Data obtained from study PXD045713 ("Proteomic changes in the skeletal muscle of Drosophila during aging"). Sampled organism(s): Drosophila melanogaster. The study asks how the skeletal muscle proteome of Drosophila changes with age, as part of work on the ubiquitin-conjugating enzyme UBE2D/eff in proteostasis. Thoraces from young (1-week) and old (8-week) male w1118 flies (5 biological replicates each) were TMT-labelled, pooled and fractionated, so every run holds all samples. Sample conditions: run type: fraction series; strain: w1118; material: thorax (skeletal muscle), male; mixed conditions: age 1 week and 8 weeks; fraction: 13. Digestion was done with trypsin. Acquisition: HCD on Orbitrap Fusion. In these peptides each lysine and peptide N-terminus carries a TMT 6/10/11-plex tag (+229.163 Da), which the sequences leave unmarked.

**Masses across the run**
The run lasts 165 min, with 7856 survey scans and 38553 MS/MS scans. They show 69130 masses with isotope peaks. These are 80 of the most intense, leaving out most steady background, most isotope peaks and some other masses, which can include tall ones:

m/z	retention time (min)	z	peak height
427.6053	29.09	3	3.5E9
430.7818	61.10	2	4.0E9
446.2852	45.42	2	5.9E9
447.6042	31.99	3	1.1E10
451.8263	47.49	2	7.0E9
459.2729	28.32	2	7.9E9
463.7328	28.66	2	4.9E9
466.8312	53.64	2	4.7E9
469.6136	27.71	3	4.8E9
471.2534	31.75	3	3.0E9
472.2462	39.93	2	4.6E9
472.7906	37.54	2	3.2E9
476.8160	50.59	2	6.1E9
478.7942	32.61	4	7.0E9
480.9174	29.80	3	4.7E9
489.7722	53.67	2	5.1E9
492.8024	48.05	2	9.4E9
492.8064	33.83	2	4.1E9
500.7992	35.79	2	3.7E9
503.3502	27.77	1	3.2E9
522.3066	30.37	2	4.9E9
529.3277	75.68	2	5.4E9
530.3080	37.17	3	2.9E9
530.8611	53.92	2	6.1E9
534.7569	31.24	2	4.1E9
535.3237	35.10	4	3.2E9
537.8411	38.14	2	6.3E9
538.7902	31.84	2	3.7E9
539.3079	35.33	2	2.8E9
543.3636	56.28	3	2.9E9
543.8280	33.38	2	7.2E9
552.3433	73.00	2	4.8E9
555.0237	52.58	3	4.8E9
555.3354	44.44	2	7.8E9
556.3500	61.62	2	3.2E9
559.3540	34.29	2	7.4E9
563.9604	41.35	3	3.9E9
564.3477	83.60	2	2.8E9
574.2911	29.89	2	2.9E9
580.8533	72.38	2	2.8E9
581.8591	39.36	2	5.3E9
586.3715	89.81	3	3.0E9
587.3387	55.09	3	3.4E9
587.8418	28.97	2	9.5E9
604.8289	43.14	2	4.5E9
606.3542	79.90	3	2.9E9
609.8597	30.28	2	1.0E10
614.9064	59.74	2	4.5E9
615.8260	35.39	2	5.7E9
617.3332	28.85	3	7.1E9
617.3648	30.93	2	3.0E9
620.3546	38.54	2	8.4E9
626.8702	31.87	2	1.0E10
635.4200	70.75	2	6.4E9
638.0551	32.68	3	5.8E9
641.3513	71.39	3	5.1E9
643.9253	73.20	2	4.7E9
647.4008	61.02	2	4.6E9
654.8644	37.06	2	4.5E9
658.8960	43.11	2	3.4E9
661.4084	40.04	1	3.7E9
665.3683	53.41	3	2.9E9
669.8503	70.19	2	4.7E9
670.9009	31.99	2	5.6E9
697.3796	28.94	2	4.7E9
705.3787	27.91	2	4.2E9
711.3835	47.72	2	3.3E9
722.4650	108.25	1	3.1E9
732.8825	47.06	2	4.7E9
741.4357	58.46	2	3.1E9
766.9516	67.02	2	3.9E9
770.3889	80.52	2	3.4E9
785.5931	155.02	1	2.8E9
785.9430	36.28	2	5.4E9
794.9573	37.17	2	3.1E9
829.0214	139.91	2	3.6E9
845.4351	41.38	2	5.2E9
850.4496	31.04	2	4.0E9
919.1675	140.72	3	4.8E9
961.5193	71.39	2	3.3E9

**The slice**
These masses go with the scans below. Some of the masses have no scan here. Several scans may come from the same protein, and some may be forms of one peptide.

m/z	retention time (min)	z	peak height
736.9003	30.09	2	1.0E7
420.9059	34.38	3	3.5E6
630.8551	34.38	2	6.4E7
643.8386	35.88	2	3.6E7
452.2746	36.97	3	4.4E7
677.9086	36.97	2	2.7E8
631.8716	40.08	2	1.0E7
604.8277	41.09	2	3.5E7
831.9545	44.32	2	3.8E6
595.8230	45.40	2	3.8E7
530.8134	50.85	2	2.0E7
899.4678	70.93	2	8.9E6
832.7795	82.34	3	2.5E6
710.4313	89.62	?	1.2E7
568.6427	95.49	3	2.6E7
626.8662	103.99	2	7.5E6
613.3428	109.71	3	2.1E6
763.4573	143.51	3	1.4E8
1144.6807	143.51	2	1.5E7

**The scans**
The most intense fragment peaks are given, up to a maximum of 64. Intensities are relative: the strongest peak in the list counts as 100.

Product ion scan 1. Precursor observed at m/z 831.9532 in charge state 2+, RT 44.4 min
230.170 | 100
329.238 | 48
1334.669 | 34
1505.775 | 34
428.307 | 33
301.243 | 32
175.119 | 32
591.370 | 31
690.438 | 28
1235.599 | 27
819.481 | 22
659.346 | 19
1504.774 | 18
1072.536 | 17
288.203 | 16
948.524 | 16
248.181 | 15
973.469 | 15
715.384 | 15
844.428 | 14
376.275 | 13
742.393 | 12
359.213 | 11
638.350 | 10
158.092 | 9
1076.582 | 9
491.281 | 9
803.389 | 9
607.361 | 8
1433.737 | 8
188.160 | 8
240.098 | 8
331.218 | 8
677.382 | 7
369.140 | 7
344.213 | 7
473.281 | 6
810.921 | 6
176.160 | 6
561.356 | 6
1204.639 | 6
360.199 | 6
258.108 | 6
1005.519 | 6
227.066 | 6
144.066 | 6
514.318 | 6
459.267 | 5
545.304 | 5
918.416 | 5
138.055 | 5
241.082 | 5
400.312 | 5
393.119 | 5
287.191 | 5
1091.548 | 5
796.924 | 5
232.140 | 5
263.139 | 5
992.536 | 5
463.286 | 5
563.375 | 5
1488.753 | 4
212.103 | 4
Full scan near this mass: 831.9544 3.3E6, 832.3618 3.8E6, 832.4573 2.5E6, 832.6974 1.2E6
Peak assignments:
175.119: y1 +R
232.140: y2 +G
360.199: y3 +Q
459.267: y4 +V
715.384: y6 +QQ
844.428: y7 +E
973.469: y8 +E
1072.536: y9 +V
1235.599: y10 +Y
1334.669: y11 +V
329.238: b1 +V
428.307: b2 +V
591.370: b3 +Y
690.438: b4 +V
819.481: b5 +E
948.524: b6 +E
1076.582: b7 +Q
1204.639: b8 +Q
158.092: y1-NH3
301.243: a1
400.312: a2
563.375: a3
240.098: internal-EQ-H2O
258.108: internal-EQ
263.139: internal-VY
230.170: intact tag
What it could be:
1. VVYVEEQQVQGR - 0.99
Protein: Cytoplasmic tRNA 2-thiolation protein 2 (Ctu2, Q9VIV3)

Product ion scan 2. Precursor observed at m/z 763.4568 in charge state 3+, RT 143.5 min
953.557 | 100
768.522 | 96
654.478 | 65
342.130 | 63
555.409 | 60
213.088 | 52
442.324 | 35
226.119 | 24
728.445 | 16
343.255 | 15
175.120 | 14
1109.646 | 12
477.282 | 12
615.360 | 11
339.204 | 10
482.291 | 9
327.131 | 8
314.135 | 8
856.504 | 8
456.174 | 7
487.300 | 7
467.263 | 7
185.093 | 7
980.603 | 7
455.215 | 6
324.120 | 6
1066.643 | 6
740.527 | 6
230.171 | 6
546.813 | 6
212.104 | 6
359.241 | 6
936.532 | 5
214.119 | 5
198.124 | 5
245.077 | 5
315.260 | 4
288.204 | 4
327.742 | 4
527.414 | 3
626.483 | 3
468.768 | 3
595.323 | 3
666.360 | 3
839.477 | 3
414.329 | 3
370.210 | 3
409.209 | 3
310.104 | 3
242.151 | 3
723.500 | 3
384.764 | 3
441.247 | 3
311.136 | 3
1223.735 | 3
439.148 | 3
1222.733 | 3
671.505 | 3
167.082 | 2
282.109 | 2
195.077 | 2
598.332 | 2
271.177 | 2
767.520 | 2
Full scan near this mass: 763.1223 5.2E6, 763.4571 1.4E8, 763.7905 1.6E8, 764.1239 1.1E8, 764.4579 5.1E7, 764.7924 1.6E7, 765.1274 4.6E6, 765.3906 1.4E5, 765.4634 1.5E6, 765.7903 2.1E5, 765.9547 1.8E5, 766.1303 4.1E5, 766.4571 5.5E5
Peak assignments:
175.120: y1 +R
288.204: y2 +L
359.241: y3 +A
487.300: y4 +Q
615.360: y5 +Q
728.445: y6 +L
856.504: y7 +Q
953.557: y8 +P
477.282: y8^2
1066.643: y9 +L
343.255: b1 +L
442.324: b2 +V
555.409: b3 +L
654.478: b4 +V
768.522: b5 +N
980.603: b7 +PD
1109.646: b8 +E
1222.733: b9 +L
271.177: y2-NH3
598.332: y5-NH3
839.477: y7-NH3
936.532: y8-NH3
468.768: y8-NH3^2
315.260: a1
414.329: a2
527.414: a3
626.483: a4
740.527: a5
185.093: internal-PD-CO
198.124: internal-PQ-CO
212.104: internal-NP
213.088: internal-PD
214.119: internal-VN
226.119: internal-PQ
242.151: internal-QL
245.077: internal-DE
324.120: internal-PDE-H2O
327.131: internal-NPD
339.204: internal-LPQ
342.130: internal-PDE
370.210: internal-QLQ
441.247: internal-LQQA
455.215: internal-PDEL
456.174: internal-NPDE
467.263: internal-PQLQ
595.323: internal-PQLQQ
666.360: internal-PQLQQA
230.171: intact tag
1223.735: b9+i
What it could be:
1. LVLVNPDELLPQLQQALR - 0.99
Protein: Cullin-associated NEDD8-dissociated protein 1 (Cand1, Q9VKY2)

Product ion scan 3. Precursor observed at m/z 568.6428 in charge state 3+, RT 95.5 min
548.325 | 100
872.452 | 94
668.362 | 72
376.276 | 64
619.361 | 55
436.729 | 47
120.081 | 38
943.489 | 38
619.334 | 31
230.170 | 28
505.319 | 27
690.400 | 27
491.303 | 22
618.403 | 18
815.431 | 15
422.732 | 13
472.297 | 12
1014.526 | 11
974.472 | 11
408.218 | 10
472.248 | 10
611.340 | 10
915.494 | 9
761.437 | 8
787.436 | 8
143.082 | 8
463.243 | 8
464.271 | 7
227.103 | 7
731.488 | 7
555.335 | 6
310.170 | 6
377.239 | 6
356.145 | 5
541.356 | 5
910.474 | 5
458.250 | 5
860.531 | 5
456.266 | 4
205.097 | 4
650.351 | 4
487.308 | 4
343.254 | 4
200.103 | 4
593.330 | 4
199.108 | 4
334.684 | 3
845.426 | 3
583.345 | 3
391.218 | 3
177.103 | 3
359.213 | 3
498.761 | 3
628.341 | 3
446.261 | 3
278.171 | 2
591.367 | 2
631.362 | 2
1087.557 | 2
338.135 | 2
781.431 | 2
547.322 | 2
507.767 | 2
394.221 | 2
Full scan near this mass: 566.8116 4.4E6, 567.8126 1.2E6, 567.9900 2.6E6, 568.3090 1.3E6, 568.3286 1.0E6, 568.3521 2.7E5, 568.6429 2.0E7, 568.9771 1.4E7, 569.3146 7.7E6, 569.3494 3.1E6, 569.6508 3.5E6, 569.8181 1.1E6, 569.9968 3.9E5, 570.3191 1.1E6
Peak assignments:
376.276: y1 +K
491.303: y2 +D
548.325: y3 +G
619.361: y4 +A
690.400: y5 +A
761.437: y6 +A
377.239: b1 +F
464.271: b2 +S
611.340: b3 +F
668.362: b4 +G
815.431: b5 +F
872.452: b6 +G
943.489: b7 +A
1014.526: b8 +A
446.261: b2-H2O
593.330: b3-H2O
650.351: b4-H2O
583.345: a3
787.436: a5
915.494: a7
143.082: internal-AA
177.103: internal-FG-CO
200.103: internal-GAA
205.097: internal-FG
120.081: imm(F)
230.170: intact tag
What it could be:
1. FSFGFGAAAAGDK - 0.99
Protein: E3 SUMO-protein ligase RanBP2 (Nup358, A0A0B4K7J2)
Likely co-fragmented peptide: IEM[Oxidation]PEELLEK [z=3] - b2 472.297, y2 505.319, y3 618.403, b3 619.334, y4 731.488, b5 845.426, y5 860.531, b6 974.472, b7 1087.557

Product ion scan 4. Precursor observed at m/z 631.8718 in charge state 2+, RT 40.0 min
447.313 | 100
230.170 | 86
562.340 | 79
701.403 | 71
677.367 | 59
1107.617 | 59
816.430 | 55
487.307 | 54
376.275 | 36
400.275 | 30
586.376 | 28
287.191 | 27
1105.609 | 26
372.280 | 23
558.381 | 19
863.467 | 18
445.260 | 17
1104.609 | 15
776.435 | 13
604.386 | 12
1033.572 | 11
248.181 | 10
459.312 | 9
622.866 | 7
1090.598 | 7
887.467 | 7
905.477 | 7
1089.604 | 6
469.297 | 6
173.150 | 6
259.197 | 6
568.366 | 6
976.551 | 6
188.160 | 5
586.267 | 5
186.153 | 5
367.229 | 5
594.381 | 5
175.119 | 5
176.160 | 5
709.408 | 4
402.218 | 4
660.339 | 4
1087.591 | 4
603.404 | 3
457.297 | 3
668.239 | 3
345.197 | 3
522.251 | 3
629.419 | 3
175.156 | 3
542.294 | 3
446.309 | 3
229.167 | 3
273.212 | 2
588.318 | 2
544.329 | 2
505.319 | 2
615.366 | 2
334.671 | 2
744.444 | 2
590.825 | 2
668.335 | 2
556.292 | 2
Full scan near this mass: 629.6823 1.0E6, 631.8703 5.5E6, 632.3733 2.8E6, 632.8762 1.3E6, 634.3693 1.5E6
Peak assignments:
376.275: y1 +K
447.313: y2 +A
562.340: y3 +D
677.367: y4 +D
776.435: y5 +V
863.467: y6 +S
976.551: y7 +L
287.191: b1 +G
400.275: b2 +L
487.307: b3 +S
586.376: b4 +V
701.403: b5 +D
816.430: b6 +D
887.467: b7 +A
544.329: y3-H2O
660.339: y4-NH3
469.297: b3-H2O
568.366: b4-H2O
259.197: a1
372.280: a2
459.312: a3
558.381: a4
622.866: precursor-H2O^2
230.170: intact tag
What it could be:
1. GLSVDDAK - 0.99
Protein: Acyl-CoA binding protein 5 (Acbp5, Q9VSP9)

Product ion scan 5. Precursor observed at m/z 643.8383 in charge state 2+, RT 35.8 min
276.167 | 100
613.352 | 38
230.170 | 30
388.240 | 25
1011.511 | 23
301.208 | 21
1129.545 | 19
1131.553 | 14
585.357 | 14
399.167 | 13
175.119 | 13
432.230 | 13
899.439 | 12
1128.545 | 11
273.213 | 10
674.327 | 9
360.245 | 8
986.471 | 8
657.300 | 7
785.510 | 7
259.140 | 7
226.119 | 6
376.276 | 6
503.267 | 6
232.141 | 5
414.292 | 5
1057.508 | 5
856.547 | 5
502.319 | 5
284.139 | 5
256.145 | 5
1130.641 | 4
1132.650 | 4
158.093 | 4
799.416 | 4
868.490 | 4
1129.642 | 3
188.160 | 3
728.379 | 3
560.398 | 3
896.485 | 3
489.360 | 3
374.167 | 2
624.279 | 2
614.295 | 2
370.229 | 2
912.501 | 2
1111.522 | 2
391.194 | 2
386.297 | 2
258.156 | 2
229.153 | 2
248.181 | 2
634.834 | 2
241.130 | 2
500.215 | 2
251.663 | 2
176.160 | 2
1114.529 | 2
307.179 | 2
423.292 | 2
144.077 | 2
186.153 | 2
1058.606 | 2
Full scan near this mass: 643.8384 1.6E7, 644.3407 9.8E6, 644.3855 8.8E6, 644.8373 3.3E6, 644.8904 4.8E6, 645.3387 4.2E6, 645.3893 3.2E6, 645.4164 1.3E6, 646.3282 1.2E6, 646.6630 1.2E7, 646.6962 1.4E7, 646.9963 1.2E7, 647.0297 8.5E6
Peak assignments:
175.119: y1 +R
276.167: y2 +T
391.194: y3 +D
674.327: y5 +PW
899.439: y7 +PQ
986.471: y8 +S
301.208: b1 +A
388.240: b2 +S
613.352: b4 +PQ
896.485: b6 +PW
1011.511: b7 +D
158.093: y1-NH3
258.156: y2-H2O
259.140: y2-NH3
374.167: y3-NH3
657.300: y5-NH3
370.229: b2-H2O
273.213: a1
360.245: a2
585.357: a4
868.490: a6
634.834: precursor-H2O^2
226.119: internal-PQ
256.145: internal-PW-CO
284.139: internal-PW
399.167: internal-PWD
500.215: internal-PWDT
624.279: internal-PQPWD
230.170: intact tag
What it could be:
1. ASPQPWDTR - 0.99
Protein: GH09980p (pot, Q9VYS2)

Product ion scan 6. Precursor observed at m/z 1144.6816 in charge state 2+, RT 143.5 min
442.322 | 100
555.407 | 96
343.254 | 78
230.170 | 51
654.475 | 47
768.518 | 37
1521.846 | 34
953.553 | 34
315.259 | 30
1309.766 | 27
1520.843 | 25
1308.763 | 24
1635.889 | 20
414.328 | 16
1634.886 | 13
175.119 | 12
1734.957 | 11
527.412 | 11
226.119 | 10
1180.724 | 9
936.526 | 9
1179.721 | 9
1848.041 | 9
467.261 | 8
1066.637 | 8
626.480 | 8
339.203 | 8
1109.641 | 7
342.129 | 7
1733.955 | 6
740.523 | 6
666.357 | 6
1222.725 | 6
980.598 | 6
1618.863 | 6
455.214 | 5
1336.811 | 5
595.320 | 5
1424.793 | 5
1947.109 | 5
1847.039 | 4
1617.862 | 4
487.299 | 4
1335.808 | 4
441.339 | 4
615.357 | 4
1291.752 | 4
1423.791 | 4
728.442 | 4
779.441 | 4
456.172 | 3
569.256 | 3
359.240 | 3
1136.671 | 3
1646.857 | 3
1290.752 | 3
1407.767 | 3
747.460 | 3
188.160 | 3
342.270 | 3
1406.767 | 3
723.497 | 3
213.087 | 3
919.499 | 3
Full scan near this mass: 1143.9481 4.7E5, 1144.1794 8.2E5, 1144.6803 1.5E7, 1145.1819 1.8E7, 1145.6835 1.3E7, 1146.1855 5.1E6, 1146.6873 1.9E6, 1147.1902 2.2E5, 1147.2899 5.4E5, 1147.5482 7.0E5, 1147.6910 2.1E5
Same neutral mass as scan 2, in a different charge state and at about the same time. The peaks in common include scan 2's b9, y1, y3, y4, y5, y6, y8 and y9.
Peak assignments:
175.119: y1 +R
359.240: y3 +AL
487.299: y4 +Q
615.357: y5 +Q
728.442: y6 +L
953.553: y8 +PQ
1066.637: y9 +L
1179.721: y10 +L
1308.763: y11 +E
1423.791: y12 +D
1520.843: y13 +P
1634.886: y14 +N
1733.955: y15 +V
1847.039: y16 +L
343.254: b1 +L
442.322: b2 +V
555.407: b3 +L
654.475: b4 +V
768.518: b5 +N
980.598: b7 +PD
1109.641: b8 +E
1222.725: b9 +L
1335.808: b10 +L
936.526: y8-NH3
1290.752: y11-H2O
1406.767: y12-NH3
1617.862: y14-NH3
315.259: a1
414.328: a2
527.412: a3
626.480: a4
740.523: a5
213.087: internal-PD
226.119: internal-PQ
339.203: internal-LPQ
342.129: internal-PDE
455.214: internal-PDEL
456.172: internal-NPDE
467.261: internal-PQLQ
595.320: internal-PQLQQ
666.357: internal-PQLQQA
230.170: intact tag
1180.724: y10+i
1291.752: y11-H2O+i
1309.766: y11+i
1336.811: b10+i
1407.767: y12-NH3+i
1424.793: y12+i
1521.846: y13+i
1618.863: y14-NH3+i
1635.889: y14+i
1734.957: y15+i
1848.041: y16+i
What it could be:
1. LVLVNPDELLPQLQQALR - 0.99
Protein: Cullin-associated NEDD8-dissociated protein 1 (Cand1, Q9VKY2)

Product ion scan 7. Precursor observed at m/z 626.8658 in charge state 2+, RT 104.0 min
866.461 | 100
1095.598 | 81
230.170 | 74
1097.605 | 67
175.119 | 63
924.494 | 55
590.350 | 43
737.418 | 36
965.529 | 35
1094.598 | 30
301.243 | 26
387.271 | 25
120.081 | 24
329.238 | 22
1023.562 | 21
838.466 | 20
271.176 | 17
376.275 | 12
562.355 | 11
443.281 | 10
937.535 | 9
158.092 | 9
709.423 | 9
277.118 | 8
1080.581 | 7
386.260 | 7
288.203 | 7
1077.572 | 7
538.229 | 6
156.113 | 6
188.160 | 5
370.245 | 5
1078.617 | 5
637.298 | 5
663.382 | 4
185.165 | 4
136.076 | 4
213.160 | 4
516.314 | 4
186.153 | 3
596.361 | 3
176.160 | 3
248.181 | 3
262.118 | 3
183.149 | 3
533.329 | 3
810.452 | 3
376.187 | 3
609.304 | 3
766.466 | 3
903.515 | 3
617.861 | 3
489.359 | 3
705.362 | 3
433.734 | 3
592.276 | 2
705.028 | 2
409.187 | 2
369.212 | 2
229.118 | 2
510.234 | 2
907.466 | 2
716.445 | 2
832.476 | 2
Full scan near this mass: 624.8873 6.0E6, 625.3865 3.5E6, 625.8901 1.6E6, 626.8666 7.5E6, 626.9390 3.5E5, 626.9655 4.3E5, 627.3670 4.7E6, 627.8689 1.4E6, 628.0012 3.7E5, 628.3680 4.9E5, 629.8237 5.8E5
Peak assignments:
175.119: y1 +R
288.203: y2 +L
387.271: y3 +V
516.314: y4 +E
663.382: y5 +F
810.452: y6 +F
924.494: y8 +GG
329.238: b1 +V
386.260: b2 +G
443.281: b3 +G
590.350: b4 +F
737.418: b5 +F
866.461: b6 +E
965.529: b7 +V
1078.617: b8 +L
158.092: y1-NH3
271.176: y2-NH3
370.245: y3-NH3
907.466: y8-NH3
301.243: a1
562.355: a4
709.423: a5
838.466: a6
937.535: a7
617.861: precursor-H2O^2
185.165: internal-VL-CO
213.160: internal-VL
229.118: internal-EV
262.118: internal-GGF
277.118: internal-FE
376.187: internal-FEV
409.187: internal-GGFF
120.081: imm(F)
230.170: intact tag
What it could be:
1. VGGFFEVLR - 0.99
Protein: RE18886p (Smvt, Q8SXJ9)

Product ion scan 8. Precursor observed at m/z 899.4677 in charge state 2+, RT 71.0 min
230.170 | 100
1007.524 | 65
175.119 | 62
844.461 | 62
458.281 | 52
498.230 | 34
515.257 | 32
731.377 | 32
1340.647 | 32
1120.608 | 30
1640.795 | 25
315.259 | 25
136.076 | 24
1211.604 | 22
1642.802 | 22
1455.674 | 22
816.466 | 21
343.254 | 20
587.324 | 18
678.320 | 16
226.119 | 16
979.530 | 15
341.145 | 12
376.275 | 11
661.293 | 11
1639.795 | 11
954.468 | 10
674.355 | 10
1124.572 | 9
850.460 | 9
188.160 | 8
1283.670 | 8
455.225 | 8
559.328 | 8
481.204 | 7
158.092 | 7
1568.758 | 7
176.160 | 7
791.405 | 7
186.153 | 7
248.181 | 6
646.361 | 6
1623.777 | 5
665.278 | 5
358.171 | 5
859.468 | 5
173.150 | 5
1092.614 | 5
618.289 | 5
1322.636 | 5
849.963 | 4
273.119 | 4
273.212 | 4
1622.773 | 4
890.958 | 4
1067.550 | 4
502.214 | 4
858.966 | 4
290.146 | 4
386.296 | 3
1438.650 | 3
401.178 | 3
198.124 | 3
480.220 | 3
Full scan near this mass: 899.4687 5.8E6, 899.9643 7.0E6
Peak assignments:
175.119: y1 +R
290.146: y2 +D
515.257: y4 +PQ
678.320: y5 +Y
791.405: y6 +I
954.468: y7 +Y
1067.550: y8 +L
1124.572: y9 +G
1211.604: y10 +S
1340.647: y11 +E
1455.674: y12 +D
343.254: b1 +I
458.281: b2 +D
587.324: b3 +E
674.355: b4 +S
731.377: b5 +G
844.461: b6 +L
1007.524: b7 +Y
1120.608: b8 +I
1283.670: b9 +Y
158.092: y1-NH3
273.119: y2-NH3
401.178: y3-NH3
498.230: y4-NH3
661.293: y5-NH3
1322.636: y11-H2O
1438.650: y12-NH3
315.259: a1
559.328: a3
646.361: a4
816.466: a6
979.530: a7
1092.614: a8
890.958: precursor-NH3^2
198.124: internal-PQ-CO
226.119: internal-PQ
341.145: internal-PQD
136.076: imm(Y)
230.170: intact tag
What it could be:
1. IDESGLYIYPQDR - 0.99
Protein: FXNA-like protease (Dmel\CG10062, A0A0B4KEU8)

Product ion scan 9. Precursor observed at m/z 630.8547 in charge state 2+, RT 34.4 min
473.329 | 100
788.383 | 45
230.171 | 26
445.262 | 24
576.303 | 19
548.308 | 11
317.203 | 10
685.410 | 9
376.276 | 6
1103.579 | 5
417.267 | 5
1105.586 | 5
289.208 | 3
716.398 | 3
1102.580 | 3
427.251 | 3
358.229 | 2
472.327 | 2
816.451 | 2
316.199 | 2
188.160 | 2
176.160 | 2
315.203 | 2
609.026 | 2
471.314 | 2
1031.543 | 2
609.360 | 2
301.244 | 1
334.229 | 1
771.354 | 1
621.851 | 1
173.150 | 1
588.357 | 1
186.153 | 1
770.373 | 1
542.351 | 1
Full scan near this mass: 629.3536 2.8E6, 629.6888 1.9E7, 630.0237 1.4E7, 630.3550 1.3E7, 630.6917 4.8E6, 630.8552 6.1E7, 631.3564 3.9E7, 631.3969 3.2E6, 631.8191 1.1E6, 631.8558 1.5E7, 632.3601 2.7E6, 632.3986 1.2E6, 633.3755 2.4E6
Peak assignments:
376.276: y1 +K
473.329: y2 +P
588.357: y3 +D
685.410: y4 +P
816.451: y5 +M
317.203: b1 +S
445.262: b2 +Q
576.303: b3 +M
788.383: b5 +PD
427.251: b2-H2O
770.373: b5-H2O
771.354: b5-NH3
289.208: a1
417.267: a2
548.308: a3
621.851: precursor-H2O^2
230.171: intact tag
What it could be:
1. SQMPDPK - 0.99
Protein: Zinc finger protein 706 (Dmel\CG15715, Q9VUU8)

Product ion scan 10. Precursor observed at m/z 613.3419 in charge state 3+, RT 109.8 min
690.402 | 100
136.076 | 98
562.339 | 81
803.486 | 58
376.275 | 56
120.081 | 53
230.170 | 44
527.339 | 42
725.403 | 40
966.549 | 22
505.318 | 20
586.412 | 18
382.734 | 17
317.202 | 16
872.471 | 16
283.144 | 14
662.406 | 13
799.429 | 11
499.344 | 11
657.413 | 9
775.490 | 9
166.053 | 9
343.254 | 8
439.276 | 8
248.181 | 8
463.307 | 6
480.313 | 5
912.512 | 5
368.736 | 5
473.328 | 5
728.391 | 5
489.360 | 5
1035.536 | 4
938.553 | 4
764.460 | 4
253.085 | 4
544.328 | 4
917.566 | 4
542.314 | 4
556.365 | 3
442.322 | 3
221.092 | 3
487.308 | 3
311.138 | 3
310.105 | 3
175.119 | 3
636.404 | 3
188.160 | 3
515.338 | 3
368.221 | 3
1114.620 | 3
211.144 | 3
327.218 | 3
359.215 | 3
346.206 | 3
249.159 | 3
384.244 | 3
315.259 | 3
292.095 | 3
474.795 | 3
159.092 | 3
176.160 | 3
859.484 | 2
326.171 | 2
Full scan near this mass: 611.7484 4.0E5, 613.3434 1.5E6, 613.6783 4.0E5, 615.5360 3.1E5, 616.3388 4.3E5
Peak assignments:
376.275: y1 +K
505.318: y2 +E
562.339: y3 +G
725.403: y4 +Y
872.471: y5 +F
1035.536: y6 +Y
317.202: b1 +S
527.339: b3 +PI
690.402: b4 +Y
803.486: b5 +I
966.549: b6 +Y
487.308: y2-H2O
544.328: y3-H2O
499.344: a3
662.406: a4
775.490: a5
938.553: a6
211.144: internal-PI
221.092: internal-YG
283.144: internal-YF-CO
311.138: internal-YF
120.081: imm(F)
136.076: imm(Y)
230.170: intact tag
What it could be:
1. SPIYIYFYGEK - 0.99
Protein: Thioredoxin domain-containing protein 17 (CG3939, Q32V02)

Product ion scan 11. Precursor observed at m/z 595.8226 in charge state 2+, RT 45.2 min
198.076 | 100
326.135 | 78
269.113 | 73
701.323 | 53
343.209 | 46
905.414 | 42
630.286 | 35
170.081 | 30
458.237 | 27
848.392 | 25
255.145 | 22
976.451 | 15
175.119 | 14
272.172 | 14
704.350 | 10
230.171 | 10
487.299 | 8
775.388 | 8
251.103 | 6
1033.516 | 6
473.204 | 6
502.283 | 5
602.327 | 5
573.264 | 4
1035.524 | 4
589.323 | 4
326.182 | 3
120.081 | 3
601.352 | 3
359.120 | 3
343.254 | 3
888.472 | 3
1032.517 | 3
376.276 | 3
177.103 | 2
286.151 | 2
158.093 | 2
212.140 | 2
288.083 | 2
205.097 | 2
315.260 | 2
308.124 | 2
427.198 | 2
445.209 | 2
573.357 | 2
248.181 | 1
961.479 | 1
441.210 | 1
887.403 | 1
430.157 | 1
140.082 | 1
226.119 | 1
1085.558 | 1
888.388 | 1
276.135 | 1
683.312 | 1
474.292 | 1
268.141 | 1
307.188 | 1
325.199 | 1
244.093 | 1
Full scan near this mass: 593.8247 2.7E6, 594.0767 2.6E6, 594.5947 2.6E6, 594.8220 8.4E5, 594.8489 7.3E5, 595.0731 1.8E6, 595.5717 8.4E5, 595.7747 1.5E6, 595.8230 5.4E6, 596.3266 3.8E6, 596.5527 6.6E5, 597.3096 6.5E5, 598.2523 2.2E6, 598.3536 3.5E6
Peak assignments:
175.119: y1 +R
487.299: y4 +AIQ
602.327: y5 +D
848.392: y7 +MD
343.254: b1 +L
474.292: b2 +M
589.323: b3 +D
704.350: b4 +D
775.388: b5 +A
888.472: b6 +I
158.093: y1-NH3
286.151: y2-NH3
315.260: a1
230.171: intact tag
What it could be:
1. LMDDAIQR - 0.90
Protein: Phosducin-like protein 2 (PhLP2, Q8MR62)

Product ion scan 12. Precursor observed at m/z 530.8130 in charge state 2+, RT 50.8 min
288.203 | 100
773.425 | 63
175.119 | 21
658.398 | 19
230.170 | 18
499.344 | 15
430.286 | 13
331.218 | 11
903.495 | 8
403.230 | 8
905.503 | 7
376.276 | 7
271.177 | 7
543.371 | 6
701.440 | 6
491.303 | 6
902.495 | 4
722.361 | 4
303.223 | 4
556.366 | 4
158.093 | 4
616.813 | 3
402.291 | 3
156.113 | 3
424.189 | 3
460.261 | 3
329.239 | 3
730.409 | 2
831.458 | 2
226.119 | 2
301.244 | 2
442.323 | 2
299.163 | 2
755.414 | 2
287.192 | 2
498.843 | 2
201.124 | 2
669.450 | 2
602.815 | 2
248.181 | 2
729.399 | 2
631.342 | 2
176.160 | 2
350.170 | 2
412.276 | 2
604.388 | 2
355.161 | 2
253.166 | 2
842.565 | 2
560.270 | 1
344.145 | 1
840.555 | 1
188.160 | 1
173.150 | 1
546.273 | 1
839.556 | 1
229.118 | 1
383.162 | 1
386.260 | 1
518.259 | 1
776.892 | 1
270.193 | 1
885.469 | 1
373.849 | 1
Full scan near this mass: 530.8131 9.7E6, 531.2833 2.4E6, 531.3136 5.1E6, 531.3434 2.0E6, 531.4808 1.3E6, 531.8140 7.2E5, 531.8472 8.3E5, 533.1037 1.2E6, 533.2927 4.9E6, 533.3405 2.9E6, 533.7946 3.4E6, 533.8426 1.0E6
Peak assignments:
175.119: y1 +R
288.203: y2 +I
403.230: y3 +D
518.259: y4 +D
631.342: y5 +L
730.409: y6 +V
331.218: b1 +T
430.286: b2 +V
543.371: b3 +L
658.398: b4 +D
773.425: b5 +D
158.093: y1-NH3
270.193: y2-H2O
271.177: y2-NH3
412.276: b2-H2O
755.414: b5-H2O
303.223: a1
402.291: a2
201.124: internal-LD-CO
229.118: internal-LD
344.145: internal-LDD
230.170: intact tag
What it could be:
1. TVLDDIR - 0.99
Protein: Bloated, isoform D (blo, B7YZT7)

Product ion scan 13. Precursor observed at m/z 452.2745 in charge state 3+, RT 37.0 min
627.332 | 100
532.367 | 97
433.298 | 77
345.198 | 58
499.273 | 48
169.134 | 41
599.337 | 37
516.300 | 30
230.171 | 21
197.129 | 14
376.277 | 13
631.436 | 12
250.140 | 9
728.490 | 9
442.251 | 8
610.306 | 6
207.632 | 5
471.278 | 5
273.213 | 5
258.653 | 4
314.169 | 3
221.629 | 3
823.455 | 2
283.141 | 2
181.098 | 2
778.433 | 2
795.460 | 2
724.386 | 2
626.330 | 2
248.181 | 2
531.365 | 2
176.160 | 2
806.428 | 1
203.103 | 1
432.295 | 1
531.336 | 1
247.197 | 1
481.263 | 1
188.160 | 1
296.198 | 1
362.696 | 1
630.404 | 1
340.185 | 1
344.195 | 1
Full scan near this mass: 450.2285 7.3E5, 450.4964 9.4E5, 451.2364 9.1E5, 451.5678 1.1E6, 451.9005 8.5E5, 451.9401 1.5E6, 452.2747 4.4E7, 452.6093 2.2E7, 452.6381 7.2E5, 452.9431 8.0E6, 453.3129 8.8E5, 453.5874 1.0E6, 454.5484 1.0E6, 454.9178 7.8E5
Peak assignments:
376.277: y1 +K
433.298: y2 +G
532.367: y3 +V
631.436: y4 +V
728.490: y5 +P
345.198: b1 +D
442.251: b2 +P
499.273: b3 +G
627.332: b4 +Q
724.386: b5 +P
823.455: b6 +V
481.263: b3-H2O
610.306: b4-NH3
806.428: b6-NH3
471.278: a3
599.337: a4
795.460: a6
169.134: internal-PV-CO
197.129: internal-PV
283.141: internal-PGQ
296.198: internal-PVV
230.171: intact tag
What it could be:
1. DPGQPVVGK - 0.99
Protein: Sphingosine-1-phosphate lyase (Sply, Q9V7Y2)

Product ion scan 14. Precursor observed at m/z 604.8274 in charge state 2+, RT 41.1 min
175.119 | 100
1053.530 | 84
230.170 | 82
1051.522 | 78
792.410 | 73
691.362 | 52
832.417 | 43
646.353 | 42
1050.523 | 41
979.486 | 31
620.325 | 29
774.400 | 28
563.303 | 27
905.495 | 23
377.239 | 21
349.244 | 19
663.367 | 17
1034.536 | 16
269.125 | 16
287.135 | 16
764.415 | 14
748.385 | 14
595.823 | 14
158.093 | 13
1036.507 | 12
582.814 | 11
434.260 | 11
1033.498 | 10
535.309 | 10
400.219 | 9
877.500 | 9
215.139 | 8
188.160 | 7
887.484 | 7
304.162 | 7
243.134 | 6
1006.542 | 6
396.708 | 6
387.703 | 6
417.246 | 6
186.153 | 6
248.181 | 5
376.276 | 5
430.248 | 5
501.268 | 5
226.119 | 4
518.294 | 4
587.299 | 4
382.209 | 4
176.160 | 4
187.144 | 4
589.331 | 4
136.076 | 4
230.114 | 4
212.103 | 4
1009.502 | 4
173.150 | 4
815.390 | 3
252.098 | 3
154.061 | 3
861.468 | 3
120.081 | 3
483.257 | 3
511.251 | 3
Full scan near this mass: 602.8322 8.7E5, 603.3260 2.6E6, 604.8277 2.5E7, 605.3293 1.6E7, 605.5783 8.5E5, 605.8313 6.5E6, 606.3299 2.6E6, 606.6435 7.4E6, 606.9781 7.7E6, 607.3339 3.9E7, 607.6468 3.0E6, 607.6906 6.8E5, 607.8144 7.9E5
Peak assignments:
175.119: y1 +R
304.162: y2 +E
417.246: y3 +L
518.294: y4 +T
589.331: y5 +A
646.353: y6 +G
832.417: y8 +GE
377.239: b1 +F
434.260: b2 +G
563.303: b3 +E
620.325: b4 +G
691.362: b5 +A
792.410: b6 +T
905.495: b7 +L
1034.536: b8 +E
158.093: y1-NH3
287.135: y2-NH3
400.219: y3-NH3
501.268: y4-NH3
815.390: y8-NH3
774.400: b6-H2O
887.484: b7-H2O
349.244: a1
535.309: a3
663.367: a5
764.415: a6
877.500: a7
1006.542: a8
595.823: precursor-H2O^2
187.144: internal-TL-CO
212.103: internal-GAT-H2O
215.139: internal-TL
230.114: internal-GAT
243.134: internal-LE
120.081: imm(F)
230.170: intact tag
What it could be:
1. FGEGATLER - 0.99
Protein: Bloated, isoform D (blo, B7YZT7)

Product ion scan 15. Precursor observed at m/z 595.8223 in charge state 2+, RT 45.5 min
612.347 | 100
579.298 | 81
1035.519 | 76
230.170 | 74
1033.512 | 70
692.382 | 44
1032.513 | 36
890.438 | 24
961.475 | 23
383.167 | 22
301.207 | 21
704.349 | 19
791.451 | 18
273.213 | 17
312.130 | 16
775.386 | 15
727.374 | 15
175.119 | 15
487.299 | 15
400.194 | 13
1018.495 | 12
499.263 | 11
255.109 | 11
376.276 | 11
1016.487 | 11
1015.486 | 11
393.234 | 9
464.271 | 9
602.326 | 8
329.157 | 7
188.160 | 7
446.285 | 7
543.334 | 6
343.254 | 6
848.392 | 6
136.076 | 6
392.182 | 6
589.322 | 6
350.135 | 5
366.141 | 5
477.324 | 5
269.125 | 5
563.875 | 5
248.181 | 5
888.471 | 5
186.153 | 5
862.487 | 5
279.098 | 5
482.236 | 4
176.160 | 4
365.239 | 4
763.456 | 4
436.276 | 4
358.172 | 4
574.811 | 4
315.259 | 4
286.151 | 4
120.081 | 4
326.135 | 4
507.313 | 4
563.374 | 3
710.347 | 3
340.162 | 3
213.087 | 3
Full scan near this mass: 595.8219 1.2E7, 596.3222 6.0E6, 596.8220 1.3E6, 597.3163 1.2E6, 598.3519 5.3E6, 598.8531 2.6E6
The same precursor as scan 11 and at about the same time. The peaks in common include that scan's b3, b4, b5, b6, y1, y4, y5 and y7.
Peak assignments:
175.119: y1 +R
487.299: y4 +AIQ
602.326: y5 +D
848.392: y7 +MD
343.254: b1 +L
589.322: b3 +MD
704.349: b4 +D
775.386: b5 +A
888.471: b6 +I
286.151: y2-NH3
315.259: a1
230.170: intact tag
What it could be:
1. LMDDAIQR - 0.90
Protein: Phosducin-like protein 2 (PhLP2, Q8MR62)

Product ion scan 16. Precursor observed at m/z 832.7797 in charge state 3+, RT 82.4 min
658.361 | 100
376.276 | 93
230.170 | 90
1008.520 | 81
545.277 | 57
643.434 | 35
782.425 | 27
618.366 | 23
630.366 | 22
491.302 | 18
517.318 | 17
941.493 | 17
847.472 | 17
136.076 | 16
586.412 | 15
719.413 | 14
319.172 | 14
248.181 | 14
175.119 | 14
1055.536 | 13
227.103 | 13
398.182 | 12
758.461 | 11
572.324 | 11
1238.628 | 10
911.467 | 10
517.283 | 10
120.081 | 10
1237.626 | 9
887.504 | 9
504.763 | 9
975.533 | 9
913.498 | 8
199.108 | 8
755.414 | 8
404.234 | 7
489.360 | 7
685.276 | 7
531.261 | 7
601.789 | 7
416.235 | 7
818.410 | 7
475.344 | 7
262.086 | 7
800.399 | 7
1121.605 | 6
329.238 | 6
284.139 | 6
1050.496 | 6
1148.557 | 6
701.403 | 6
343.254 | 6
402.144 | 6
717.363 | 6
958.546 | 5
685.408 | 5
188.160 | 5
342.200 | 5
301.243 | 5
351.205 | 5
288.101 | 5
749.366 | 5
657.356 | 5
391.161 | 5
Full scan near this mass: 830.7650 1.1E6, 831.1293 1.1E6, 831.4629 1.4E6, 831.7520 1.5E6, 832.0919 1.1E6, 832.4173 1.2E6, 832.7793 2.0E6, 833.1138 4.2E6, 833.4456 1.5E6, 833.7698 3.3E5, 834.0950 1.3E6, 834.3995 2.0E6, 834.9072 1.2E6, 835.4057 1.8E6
Peak assignments:
376.276: y1 +K
489.360: y2 +I
586.412: y3 +P
643.434: y4 +G
758.461: y5 +D
887.504: y6 +E
958.546: y7 +A
404.234: b2 +SS
517.318: b3 +I
618.366: b4 +T
719.413: b5 +T
847.472: b6 +Q
975.533: b7 +Q
1237.626: b9 +FD
701.403: b5-H2O
391.161: internal-QFD
120.081: imm(F)
230.170: intact tag
1238.628: b9+i
What it could be:
1. SSITTQQFDLSTAEDGPIK - 0.99
Protein: EG:86E4.5 protein (Ocrl, O46094)

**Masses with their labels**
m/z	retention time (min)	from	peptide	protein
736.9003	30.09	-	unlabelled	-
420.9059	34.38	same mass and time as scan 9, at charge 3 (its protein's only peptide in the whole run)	SQMPDPK	Zinc finger protein 706 (Q9VUU8) (rests on one peptide)
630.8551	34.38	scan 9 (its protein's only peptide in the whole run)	SQMPDPK	Zinc finger protein 706 (Q9VUU8) (rests on one peptide)
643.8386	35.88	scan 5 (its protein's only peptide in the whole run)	ASPQPWDTR	pot (rests on one peptide)
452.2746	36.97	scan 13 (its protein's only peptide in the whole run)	DPGQPVVGK	Sply (rests on one peptide)
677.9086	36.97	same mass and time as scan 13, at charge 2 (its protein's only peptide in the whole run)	DPGQPVVGK	Sply (rests on one peptide)
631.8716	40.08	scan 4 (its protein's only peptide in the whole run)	GLSVDDAK	Acbp5 (rests on one peptide)
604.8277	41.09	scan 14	FGEGATLER	blo
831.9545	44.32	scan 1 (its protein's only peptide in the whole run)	VVYVEEQQVQGR	Ctu2 (rests on one peptide)
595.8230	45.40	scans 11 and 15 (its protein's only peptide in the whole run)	LMDDAIQR	PhLP2 (rests on one peptide)
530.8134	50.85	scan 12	TVLDDIR	blo
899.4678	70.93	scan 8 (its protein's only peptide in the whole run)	IDESGLYIYPQDR	FXNA-like protease (A0A0B4KEU8) (rests on one peptide)
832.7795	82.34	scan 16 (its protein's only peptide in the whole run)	SSITTQQFDLSTAEDGPIK	Ocrl (rests on one peptide)
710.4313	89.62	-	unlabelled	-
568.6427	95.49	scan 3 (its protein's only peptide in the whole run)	FSFGFGAAAAGDK	Nup358 (rests on one peptide)
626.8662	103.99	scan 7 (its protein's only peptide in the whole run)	VGGFFEVLR	Smvt (rests on one peptide)
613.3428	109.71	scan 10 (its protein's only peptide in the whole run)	SPIYIYFYGEK	Thioredoxin domain-containing protein 17 (Q32V02) (rests on one peptide)
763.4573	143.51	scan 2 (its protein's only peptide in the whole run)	LVLVNPDELLPQLQQALR	Cand1 (rests on one peptide)
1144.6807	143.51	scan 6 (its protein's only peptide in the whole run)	LVLVNPDELLPQLQQALR	Cand1 (rests on one peptide)

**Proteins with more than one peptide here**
- Scans 12 and 14: 2 peptides of Bloated, isoform D (blo, B7YZT7). These scans cover residues 466-474 and 655-661 of its 1269 residues.